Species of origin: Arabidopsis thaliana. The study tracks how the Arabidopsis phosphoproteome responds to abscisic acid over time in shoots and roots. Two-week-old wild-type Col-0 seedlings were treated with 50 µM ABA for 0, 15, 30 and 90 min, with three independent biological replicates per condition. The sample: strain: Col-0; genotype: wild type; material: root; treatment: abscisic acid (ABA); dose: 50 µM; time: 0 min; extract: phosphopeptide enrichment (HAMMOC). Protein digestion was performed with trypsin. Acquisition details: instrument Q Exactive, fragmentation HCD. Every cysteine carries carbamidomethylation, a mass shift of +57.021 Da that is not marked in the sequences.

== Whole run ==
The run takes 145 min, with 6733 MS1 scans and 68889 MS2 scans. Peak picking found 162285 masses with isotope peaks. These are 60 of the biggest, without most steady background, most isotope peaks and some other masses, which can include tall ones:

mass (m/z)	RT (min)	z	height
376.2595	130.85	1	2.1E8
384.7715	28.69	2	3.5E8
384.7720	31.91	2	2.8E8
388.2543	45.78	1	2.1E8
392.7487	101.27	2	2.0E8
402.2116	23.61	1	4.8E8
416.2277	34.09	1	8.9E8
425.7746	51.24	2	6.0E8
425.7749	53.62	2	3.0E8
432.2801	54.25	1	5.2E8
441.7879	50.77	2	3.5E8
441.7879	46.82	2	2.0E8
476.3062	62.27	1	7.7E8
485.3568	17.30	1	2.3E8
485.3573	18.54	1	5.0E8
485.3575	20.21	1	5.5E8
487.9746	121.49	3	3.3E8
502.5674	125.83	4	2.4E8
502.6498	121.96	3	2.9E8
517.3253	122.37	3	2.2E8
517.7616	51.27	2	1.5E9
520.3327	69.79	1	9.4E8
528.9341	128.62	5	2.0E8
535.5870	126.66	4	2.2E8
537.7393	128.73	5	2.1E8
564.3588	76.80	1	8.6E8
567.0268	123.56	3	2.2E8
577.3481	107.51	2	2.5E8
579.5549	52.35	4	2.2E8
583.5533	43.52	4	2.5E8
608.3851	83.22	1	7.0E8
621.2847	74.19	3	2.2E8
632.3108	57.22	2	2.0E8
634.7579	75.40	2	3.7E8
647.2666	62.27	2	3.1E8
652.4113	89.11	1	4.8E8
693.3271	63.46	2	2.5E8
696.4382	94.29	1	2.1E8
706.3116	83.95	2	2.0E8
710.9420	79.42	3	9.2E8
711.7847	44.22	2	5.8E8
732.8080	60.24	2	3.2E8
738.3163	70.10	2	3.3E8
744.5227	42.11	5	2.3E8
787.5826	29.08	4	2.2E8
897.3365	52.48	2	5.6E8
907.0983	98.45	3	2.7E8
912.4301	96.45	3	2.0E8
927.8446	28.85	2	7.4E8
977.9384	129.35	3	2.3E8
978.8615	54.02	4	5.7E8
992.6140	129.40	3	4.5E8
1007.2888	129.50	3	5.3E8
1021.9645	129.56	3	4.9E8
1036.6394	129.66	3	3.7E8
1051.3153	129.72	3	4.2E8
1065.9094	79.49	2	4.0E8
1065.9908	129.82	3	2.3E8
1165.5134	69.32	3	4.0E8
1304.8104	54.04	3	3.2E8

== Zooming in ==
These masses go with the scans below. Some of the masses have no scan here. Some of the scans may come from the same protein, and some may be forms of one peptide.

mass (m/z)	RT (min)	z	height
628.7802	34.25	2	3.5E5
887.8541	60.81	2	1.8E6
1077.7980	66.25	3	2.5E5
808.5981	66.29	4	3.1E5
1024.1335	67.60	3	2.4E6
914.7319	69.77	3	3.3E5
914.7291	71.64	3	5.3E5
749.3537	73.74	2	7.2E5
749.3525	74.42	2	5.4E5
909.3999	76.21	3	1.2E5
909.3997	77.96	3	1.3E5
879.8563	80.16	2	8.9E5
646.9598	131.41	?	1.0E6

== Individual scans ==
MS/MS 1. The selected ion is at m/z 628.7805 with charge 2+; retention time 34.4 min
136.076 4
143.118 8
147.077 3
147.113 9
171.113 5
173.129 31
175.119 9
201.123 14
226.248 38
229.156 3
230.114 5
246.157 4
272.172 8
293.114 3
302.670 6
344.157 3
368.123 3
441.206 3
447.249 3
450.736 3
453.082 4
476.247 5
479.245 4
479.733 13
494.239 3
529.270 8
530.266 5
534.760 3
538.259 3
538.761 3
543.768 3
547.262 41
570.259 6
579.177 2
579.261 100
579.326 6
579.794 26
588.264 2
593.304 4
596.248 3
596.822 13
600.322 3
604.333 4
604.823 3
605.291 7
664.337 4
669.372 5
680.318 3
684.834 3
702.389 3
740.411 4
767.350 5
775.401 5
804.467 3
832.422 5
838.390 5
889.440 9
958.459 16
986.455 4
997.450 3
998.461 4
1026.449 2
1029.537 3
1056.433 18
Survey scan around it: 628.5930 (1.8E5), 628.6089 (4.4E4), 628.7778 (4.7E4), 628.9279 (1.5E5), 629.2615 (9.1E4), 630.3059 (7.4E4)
Best candidate: TVS(+79.97)GGGIETEAR
Chance of being right: 0.99
Ions assigned:
175.119  y1
246.157  y2
476.247  y4
605.291  y5
775.401  y7
832.422  y8
889.440  y9
1056.433  y10
201.123  b2
368.123  b3
588.264  y5-NH3
958.459  y10-H3PO4
479.733  y10-H3PO4²⁺
529.270  y11-H3PO4²⁺
441.206  b6-H3PO4
173.129  a2
579.794  p-H3PO4²⁺

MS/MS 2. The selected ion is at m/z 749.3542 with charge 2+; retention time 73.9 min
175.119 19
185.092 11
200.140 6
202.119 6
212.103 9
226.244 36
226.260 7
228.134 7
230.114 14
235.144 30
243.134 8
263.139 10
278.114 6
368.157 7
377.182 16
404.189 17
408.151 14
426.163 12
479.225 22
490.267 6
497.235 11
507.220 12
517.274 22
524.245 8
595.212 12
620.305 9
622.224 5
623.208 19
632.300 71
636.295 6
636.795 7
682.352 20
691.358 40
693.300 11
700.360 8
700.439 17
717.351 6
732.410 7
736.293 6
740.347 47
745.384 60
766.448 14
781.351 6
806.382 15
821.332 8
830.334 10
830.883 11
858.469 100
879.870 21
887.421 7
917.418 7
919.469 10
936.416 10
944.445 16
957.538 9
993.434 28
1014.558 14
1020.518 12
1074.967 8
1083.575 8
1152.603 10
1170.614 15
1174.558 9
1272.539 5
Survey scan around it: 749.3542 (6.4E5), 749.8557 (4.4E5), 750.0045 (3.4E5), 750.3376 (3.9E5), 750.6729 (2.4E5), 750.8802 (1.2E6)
Best candidate: QTSS(+79.97)GVLIDINDR
Chance of being right: 0.85
Other candidates: QTS(+79.97)SGVLIDINDR - 0.15
The doubt is over which residue is modified.
Ions assigned under the best match:
175.119  y1
404.189  y3
517.274  y4
632.300  y5
745.384  y6
858.469  y7
957.538  y8
1014.558  y9
230.114  b2
1083.575  y10-H3PO4
1170.614  y11-H3PO4
212.103  b2-H2O
622.224  b6-H2O
623.208  b6-NH3
736.293  b7-NH3
202.119  a2
700.360  p-H3PO4²⁺
740.347  p-H2O²⁺
200.140  internal IN-CO
228.134  internal IN

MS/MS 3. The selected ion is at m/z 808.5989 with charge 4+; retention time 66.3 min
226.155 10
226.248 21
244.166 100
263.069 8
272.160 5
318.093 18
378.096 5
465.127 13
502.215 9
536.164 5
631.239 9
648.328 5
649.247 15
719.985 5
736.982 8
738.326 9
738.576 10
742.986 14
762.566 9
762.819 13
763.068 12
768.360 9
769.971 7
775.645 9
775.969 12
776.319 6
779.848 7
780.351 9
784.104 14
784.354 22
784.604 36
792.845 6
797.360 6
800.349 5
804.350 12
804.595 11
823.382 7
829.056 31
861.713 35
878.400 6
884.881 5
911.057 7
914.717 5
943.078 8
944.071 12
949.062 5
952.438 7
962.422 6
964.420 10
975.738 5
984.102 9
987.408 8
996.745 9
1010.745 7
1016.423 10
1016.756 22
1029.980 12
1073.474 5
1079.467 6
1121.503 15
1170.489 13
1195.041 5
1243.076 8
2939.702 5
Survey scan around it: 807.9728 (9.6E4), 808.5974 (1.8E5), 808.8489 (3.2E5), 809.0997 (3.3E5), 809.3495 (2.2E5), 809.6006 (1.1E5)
Best candidate: ALSDDM(+15.99)PSGANPYQHDGAGVS(+79.97)LNVENHDPK
Chance of being right: 0.90
Ions assigned:
244.166  y2
952.438  y8
884.881  y16²⁺
800.349  y22³⁺
861.713  y24³⁺
949.062  y26³⁺
987.408  y27³⁺
1016.423  y28³⁺
762.566  y28⁴⁺
272.160  b3
502.215  b5
649.247  b6
996.745  b28³⁺
226.155  y2-H2O
1029.980  y19-H3PO4²⁺
1243.076  y24-H3PO4²⁺
631.239  b6-H2O
784.104  p-H3PO4⁴⁺
804.350  p-NH3⁴⁺
318.093  internal SDD
378.096  internal DDM(+15.99)
465.127  internal SDDM(+15.99)
762.819  y28⁴⁺ isotope
763.068  y28⁴⁺ 2nd isotope
784.354  p-H3PO4⁴⁺ isotope
784.604  p-H3PO4⁴⁺ 2nd isotope
804.595  p-NH3⁴⁺ isotope
1016.756  y28³⁺ isotope

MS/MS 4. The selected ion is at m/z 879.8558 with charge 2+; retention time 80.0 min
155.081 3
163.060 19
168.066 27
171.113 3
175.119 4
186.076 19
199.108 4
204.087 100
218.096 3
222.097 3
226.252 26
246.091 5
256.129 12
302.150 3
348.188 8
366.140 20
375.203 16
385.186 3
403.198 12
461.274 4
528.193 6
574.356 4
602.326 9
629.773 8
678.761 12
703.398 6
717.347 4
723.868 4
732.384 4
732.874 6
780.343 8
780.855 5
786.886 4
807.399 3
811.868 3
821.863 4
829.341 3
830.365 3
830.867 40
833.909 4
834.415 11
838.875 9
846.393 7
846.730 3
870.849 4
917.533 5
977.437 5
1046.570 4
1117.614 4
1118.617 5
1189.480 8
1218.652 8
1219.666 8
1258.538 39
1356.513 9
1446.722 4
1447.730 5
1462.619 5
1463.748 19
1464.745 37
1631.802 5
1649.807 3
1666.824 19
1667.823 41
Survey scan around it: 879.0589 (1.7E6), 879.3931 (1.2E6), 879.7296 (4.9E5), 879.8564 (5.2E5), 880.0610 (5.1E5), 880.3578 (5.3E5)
Best candidate: TPGFPS(+79.97)DMEDGGEIAR
Chance of being right: 0.99
Ions assigned:
175.119  y1
602.326  y6
717.347  y7
846.393  y8
977.437  y9
1356.513  y12
678.761  y12²⁺
199.108  b2
256.129  b3
403.198  b4
1258.538  y12-H3PO4
629.773  y12-H3PO4²⁺
1462.619  y14-H3PO4
780.343  y15-H3PO4²⁺
385.186  b4-H2O
171.113  a2
375.203  a4
830.867  p-H3PO4²⁺
870.849  p-H2O²⁺
302.150  internal PGF

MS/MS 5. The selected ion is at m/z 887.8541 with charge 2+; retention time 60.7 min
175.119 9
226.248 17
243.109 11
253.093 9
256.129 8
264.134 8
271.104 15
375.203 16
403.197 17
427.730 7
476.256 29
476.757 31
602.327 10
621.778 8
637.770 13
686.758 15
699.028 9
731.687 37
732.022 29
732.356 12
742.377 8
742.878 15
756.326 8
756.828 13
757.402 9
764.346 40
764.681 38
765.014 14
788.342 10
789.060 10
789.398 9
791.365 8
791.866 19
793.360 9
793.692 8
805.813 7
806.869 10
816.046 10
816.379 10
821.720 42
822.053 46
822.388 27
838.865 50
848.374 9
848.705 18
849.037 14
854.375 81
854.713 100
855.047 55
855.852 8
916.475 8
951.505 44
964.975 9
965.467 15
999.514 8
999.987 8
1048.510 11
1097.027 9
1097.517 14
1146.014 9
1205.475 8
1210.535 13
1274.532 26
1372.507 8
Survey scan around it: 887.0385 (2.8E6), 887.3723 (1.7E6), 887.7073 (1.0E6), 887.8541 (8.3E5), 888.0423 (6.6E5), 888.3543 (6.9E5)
Relative to scan 4, this peptide measures about 16.00 Da heavier. The peaks in common include scan 4's b3, b4, y1 and y6. Shifted by that mass, divided by the ion's charge: that scan's y12 to 1372.507, y12²⁺ to 686.758.
Best candidate: TPGFPS(+79.97)DM(+15.99)EDGGEIAR
Chance of being right: 0.90
Ions assigned:
175.119  y1
602.327  y6
1372.507  y12
686.758  y12²⁺
256.129  b3
403.197  b4
1274.532  y12-H3PO4
637.770  y12-H3PO4²⁺
788.342  y15-H3PO4²⁺
375.203  a4
838.865  p-H3PO4²⁺
855.852  p-CH4SO²⁺

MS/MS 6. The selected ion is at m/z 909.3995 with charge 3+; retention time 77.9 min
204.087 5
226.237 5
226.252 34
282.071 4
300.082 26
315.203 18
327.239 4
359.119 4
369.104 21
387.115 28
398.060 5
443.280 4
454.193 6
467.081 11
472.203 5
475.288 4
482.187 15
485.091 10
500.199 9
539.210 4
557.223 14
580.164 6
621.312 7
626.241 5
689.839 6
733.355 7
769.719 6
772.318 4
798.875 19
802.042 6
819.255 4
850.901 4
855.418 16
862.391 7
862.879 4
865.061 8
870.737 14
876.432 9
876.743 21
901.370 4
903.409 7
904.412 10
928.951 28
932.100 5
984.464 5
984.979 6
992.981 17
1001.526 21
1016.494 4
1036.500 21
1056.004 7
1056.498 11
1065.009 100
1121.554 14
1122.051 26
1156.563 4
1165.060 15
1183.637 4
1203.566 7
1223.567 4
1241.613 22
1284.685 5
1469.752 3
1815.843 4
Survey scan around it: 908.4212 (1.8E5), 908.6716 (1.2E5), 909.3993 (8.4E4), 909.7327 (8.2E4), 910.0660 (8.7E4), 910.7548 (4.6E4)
Best candidate: S(+79.97)DDSLGSQFLMSHPQASTGQQEPAK
Chance of being right: 0.99
Ions assigned:
315.203  y3
1016.494  y10
1241.613  y12
621.312  y12²⁺
689.839  y13²⁺
733.355  y14²⁺
798.875  y15²⁺
855.418  y16²⁺
928.951  y17²⁺
992.981  y18²⁺
1036.500  y19²⁺
1065.009  y20²⁺
1121.554  y21²⁺
1165.060  y22²⁺
398.060  b3
485.091  b4
984.464  y18-NH3²⁺
1056.004  y20-H2O²⁺
1056.498  y20-NH3²⁺
1156.563  y22-NH3²⁺
300.082  b3-H3PO4
387.115  b4-H3PO4
467.081  b4-H2O
500.199  b5-H3PO4
580.164  b5-H2O
557.223  b6-H3PO4
772.318  b8-H3PO4
876.743  p-H3PO4³⁺
1122.051  y21²⁺ isotope

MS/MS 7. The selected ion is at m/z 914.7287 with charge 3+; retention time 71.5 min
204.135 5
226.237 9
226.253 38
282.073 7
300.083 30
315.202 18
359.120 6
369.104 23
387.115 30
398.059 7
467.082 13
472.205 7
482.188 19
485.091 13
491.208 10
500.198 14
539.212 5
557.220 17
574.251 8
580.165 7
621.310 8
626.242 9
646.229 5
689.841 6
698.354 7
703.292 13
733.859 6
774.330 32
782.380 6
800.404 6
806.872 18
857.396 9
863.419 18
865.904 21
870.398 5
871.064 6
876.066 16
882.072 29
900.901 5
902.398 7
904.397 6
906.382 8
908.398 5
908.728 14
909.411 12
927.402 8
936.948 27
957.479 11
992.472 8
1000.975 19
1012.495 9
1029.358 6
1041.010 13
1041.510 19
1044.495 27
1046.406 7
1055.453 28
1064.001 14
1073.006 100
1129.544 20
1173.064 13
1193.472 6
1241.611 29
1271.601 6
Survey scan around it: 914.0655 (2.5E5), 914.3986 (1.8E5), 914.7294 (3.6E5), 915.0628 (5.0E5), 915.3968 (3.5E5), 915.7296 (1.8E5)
Relative to scan 6, the neutral mass is about 15.99 Da heavier. The peaks in common include that scan's b3, b4, y3, y12, y12²⁺ and y13²⁺. Shifted by that mass, divided by the ion's charge: scan 6's y15²⁺ to 806.872, y16²⁺ to 863.419, y17²⁺ to 936.948, y18²⁺ to 1000.975, y19²⁺ to 1044.495.
Best candidate: S(+79.97)DDSLGSQFLM(+15.99)SHPQASTGQQEPAK
Chance of being right: 0.90
Ions assigned:
315.202  y3
1241.611  y12
621.310  y12²⁺
689.841  y13²⁺
806.872  y15²⁺
863.419  y16²⁺
936.948  y17²⁺
1000.975  y18²⁺
1044.495  y19²⁺
1073.006  y20²⁺
1129.544  y21²⁺
1173.064  y22²⁺
782.380  y22³⁺
398.059  b3
485.091  b4
992.472  y18-NH3²⁺
1012.495  y19-CH4SO²⁺
1041.010  y20-CH4SO²⁺
1064.001  y20-H2O²⁺
300.083  b3-H3PO4
387.115  b4-H3PO4
467.082  b4-H2O
500.198  b5-H3PO4
580.165  b5-H2O
557.220  b6-H3PO4
882.072  p-H3PO4³⁺
908.728  p-H2O³⁺
1041.510  y20-CH4SO²⁺ isotope

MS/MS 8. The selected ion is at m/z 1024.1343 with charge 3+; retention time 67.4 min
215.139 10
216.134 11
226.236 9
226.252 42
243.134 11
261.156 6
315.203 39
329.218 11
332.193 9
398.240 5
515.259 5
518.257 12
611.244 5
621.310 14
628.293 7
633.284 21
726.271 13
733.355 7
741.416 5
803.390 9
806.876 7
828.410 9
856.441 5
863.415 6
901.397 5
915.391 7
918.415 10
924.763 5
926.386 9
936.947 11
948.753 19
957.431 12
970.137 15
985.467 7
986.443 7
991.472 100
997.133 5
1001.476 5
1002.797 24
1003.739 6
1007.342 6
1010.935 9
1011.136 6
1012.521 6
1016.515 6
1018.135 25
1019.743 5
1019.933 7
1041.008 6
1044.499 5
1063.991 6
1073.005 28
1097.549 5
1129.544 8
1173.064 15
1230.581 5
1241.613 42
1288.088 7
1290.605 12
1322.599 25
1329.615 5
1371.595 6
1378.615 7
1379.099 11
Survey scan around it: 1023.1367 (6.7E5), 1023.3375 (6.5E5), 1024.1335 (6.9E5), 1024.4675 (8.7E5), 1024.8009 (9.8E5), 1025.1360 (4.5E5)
Relative to scan 7, the neutral mass is about 328.22 Da heavier. Shared peaks include that scan's y12²⁺, y15²⁺, y16²⁺, y17²⁺, y19²⁺, y20²⁺, y21²⁺ and y22²⁺. Shifted by that mass: that scan's b3 to 726.271 (b6 here).
Best candidate: LSKS(+79.97)DDSLGSQFLM(+15.99)SHPQASTGQQEPAK
Chance of being right: 0.95
Ions assigned:
315.203  y3
1241.613  y12
621.310  y12²⁺
733.355  y14²⁺
806.876  y15²⁺
863.415  y16²⁺
936.947  y17²⁺
1044.499  y19²⁺
1073.005  y20²⁺
1129.544  y21²⁺
1173.064  y22²⁺
1230.581  y23²⁺
1288.088  y24²⁺
1371.595  y25²⁺
957.431  y26³⁺
986.443  y27³⁺
329.218  b3
611.244  b5
726.271  b6
926.386  b8
915.391  b16²⁺
1041.008  y20-CH4SO²⁺
1063.991  y20-H2O²⁺
1097.549  y21-CH4SO²⁺
1322.599  y25-H3PO4²⁺
398.240  b4-H3PO4
628.293  b6-H3PO4
828.410  b8-H3PO4
1329.615  b25-H3PO4²⁺
991.472  p-H3PO4³⁺
1002.797  p-CH4SO³⁺
1018.135  p-H2O³⁺
216.134  internal SK

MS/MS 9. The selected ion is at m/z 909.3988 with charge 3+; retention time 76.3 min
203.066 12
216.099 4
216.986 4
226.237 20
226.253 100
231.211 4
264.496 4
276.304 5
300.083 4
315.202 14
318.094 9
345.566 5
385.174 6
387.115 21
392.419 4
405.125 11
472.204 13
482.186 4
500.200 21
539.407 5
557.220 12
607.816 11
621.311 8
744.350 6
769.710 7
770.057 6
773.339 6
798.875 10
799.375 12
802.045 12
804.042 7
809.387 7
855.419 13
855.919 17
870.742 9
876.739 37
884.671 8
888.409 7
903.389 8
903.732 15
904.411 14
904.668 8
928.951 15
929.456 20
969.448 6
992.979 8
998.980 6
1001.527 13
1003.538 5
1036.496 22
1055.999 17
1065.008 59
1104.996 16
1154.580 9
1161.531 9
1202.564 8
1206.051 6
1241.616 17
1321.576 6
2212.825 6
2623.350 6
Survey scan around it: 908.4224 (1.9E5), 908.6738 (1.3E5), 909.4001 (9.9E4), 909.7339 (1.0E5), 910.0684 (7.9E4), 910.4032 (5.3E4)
Same precursor as scan 6, but 2 min earlier. A modification may sit on another residue here, which would move the fragments between the two sites. The peaks in common include scan 6's y3, y12, y12²⁺, y15²⁺, y16²⁺, y17²⁺ and y18²⁺.
Best candidate: SDDSLGS(+79.97)QFLMSHPQASTGQQEPAK
Chance of being right: 0.80
Other candidates: SDDS(+79.97)LGSQFLMSHPQASTGQQEPAK - 0.05
The doubt is over which residue is modified.
Ions assigned under the best match:
315.202  y3
1241.616  y12
621.311  y12²⁺
798.875  y15²⁺
855.419  y16²⁺
928.951  y17²⁺
992.979  y18²⁺
1104.996  y20²⁺
1161.531  y21²⁺
203.066  b2
318.094  b3
405.125  b4
1055.999  y20-H3PO4²⁺
300.083  b3-H2O
387.115  b4-H2O
500.200  b5-H2O
557.220  b6-H2O
876.739  p-H3PO4³⁺
903.389  p-H2O³⁺
903.732  p-NH3³⁺
799.375  y15²⁺ isotope
855.919  y16²⁺ isotope
929.456  y17²⁺ isotope

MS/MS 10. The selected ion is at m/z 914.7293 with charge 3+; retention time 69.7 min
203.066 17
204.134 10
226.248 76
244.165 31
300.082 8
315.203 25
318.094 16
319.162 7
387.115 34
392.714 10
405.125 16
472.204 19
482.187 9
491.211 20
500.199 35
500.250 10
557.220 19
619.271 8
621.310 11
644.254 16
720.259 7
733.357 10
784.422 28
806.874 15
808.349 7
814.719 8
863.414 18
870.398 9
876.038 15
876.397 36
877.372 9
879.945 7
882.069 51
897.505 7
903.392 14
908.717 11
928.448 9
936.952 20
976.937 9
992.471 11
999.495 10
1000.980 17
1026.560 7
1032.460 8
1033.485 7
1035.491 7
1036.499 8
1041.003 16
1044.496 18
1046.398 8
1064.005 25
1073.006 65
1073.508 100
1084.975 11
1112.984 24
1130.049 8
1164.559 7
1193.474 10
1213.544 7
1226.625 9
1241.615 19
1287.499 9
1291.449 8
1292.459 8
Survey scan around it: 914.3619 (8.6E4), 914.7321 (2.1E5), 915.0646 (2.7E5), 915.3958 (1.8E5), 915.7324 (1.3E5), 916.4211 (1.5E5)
The same precursor as scan 7, but 2 min earlier. A modification may sit on another residue here, which would move the fragments between the two sites. The peaks in common include scan 7's y3, y12, y12²⁺, y15²⁺, y16²⁺, y17²⁺ and y18²⁺.
Best candidate: SDDSLGS(+79.97)QFLM(+15.99)SHPQASTGQQEPAK
Chance of being right: 0.85
Other candidates: SDDS(+79.97)LGSQFLM(+15.99)SHPQASTGQQEPAK - 0.10
The doubt is over which residue is modified.
Ions assigned under the best match:
315.203  y3
1241.615  y12
621.310  y12²⁺
733.357  y14²⁺
806.874  y15²⁺
863.414  y16²⁺
936.952  y17²⁺
1000.980  y18²⁺
1112.984  y20²⁺
203.066  b2
318.094  b3
405.125  b4
992.471  y18-NH3²⁺
1035.491  y19-H3PO4²⁺
1064.005  y20-H3PO4²⁺
300.082  b3-H2O
387.115  b4-H2O
500.199  b5-H2O
557.220  b6-H2O
644.254  b7-H3PO4
1032.460  b10-H3PO4
882.069  p-H3PO4³⁺

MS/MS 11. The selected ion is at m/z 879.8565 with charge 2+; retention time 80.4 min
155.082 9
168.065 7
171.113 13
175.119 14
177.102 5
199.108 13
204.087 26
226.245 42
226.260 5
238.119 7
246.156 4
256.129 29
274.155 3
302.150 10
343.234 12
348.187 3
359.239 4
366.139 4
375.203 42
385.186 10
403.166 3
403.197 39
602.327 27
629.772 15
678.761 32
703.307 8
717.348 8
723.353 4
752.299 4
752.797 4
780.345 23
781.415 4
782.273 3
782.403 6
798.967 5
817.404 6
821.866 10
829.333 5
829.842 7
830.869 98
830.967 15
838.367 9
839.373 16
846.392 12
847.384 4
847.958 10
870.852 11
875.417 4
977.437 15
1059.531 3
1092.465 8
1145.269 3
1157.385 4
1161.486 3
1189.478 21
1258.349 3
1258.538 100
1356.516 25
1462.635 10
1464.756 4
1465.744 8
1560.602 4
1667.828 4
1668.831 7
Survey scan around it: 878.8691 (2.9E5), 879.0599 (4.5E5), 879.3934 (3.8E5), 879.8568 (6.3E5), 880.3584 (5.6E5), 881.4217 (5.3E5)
Same precursor as scan 4 and at about the same time. Recurring here: that scan's b4, y1, y6, y7, y8, y9, y12 and y12²⁺.
Best candidate: TPGFPS(+79.97)DMEDGGEIAR
Chance of being right: 0.99
Ions assigned:
175.119  y1
246.156  y2
359.239  y3
602.327  y6
717.348  y7
846.392  y8
977.437  y9
1092.465  y10
1356.516  y12
678.761  y12²⁺
752.299  y13²⁺
1560.602  y14
829.333  y15²⁺
199.108  b2
256.129  b3
403.197  b4
782.273  b7
1157.385  b10
1161.486  y11-H3PO4
1258.538  y12-H3PO4
629.772  y12-H3PO4²⁺
703.307  y13-H3PO4²⁺
1462.635  y14-H3PO4
780.345  y15-H3PO4²⁺
238.119  b3-H2O
385.186  b4-H2O
171.113  a2
375.203  a4
830.869  p-H3PO4²⁺
870.852  p-H2O²⁺
155.082  internal PG
302.150  internal PGF
752.797  y13²⁺ isotope
829.842  y15²⁺ isotope

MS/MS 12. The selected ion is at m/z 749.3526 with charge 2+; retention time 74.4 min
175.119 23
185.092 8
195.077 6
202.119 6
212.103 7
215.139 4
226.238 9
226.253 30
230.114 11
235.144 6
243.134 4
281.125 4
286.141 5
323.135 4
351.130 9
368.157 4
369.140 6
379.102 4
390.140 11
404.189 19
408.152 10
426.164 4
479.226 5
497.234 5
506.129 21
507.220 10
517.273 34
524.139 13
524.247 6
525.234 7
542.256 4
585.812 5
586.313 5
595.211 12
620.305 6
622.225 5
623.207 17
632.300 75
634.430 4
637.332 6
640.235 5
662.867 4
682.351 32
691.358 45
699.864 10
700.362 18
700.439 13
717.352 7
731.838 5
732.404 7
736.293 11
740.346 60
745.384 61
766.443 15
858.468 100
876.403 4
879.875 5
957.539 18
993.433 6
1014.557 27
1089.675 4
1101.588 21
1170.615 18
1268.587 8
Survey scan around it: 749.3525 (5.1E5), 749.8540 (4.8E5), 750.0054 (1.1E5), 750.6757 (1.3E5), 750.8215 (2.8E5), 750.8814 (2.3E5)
Same precursor as scan 2. A modification may sit on another residue here, which would move the fragments between the two sites. The peaks in common include scan 2's y1, y3, y4, y5, y6, y7, y8 and y9.
Best candidate: QTS(+79.97)SGVLIDINDR
Chance of being right: 0.95
Ions assigned:
175.119  y1
404.189  y3
517.273  y4
632.300  y5
745.384  y6
858.468  y7
957.539  y8
1014.557  y9
1101.588  y10
1268.587  y11
230.114  b2
640.235  b6
1170.615  y11-H3PO4
585.812  y11-H3PO4²⁺
212.103  b2-H2O
379.102  b3-H2O
524.139  b5-NH3
542.256  b6-H3PO4
622.225  b6-H2O
623.207  b6-NH3
736.293  b7-NH3
202.119  a2
700.362  p-H3PO4²⁺
740.346  p-H2O²⁺
586.313  y11-H3PO4²⁺ isotope

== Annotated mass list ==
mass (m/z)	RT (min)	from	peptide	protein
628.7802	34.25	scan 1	TVS(+79.97)GGGIETEAR	Protein kinase domain-containing protein (A0A5S9UQU0)
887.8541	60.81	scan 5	TPGFPS(+79.97)DM(+15.99)EDGGEIAR	Protein kinase domain-containing protein (A0A5S9UQU0)
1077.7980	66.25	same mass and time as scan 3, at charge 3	ALSDDM(+15.99)PSGANPYQHDGAGVS(+79.97)LNVENHDPK	Protein kinase domain-containing protein (A0A5S9UQU0)
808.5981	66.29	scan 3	ALSDDM(+15.99)PSGANPYQHDGAGVS(+79.97)LNVENHDPK	Protein kinase domain-containing protein (A0A5S9UQU0)
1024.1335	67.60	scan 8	LSKS(+79.97)DDSLGSQFLM(+15.99)SHPQASTGQQEPAK	Protein kinase domain-containing protein (A0A5S9UQU0)
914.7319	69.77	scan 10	SDDSLGS(+79.97)QFLM(+15.99)SHPQASTGQQEPAK (site uncertain)	Protein kinase domain-containing protein (A0A5S9UQU0)
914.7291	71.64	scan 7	S(+79.97)DDSLGSQFLM(+15.99)SHPQASTGQQEPAK	Protein kinase domain-containing protein (A0A5S9UQU0)
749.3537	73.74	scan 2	QTSS(+79.97)GVLIDINDR (site uncertain)	Protein kinase domain-containing protein (A0A5S9UQU0)
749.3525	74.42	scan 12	QTS(+79.97)SGVLIDINDR	Protein kinase domain-containing protein (A0A5S9UQU0)
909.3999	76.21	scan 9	SDDSLGS(+79.97)QFLMSHPQASTGQQEPAK (site uncertain)	Protein kinase domain-containing protein (A0A5S9UQU0)
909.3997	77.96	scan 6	S(+79.97)DDSLGSQFLMSHPQASTGQQEPAK	Protein kinase domain-containing protein (A0A5S9UQU0)
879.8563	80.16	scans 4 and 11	TPGFPS(+79.97)DMEDGGEIAR	Protein kinase domain-containing protein (A0A5S9UQU0)
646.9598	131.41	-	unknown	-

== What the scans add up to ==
- Scans 1, 2, 3, 4, 5, 6, 7, 8, 9, 10, 11 and 12: 6 peptides of Protein kinase domain-containing protein (At1g16270, A0A5S9UQU0). These scans cover residues 608-635, 669-680, 697-709, 722-751 and 775-790 of its 1147 residues.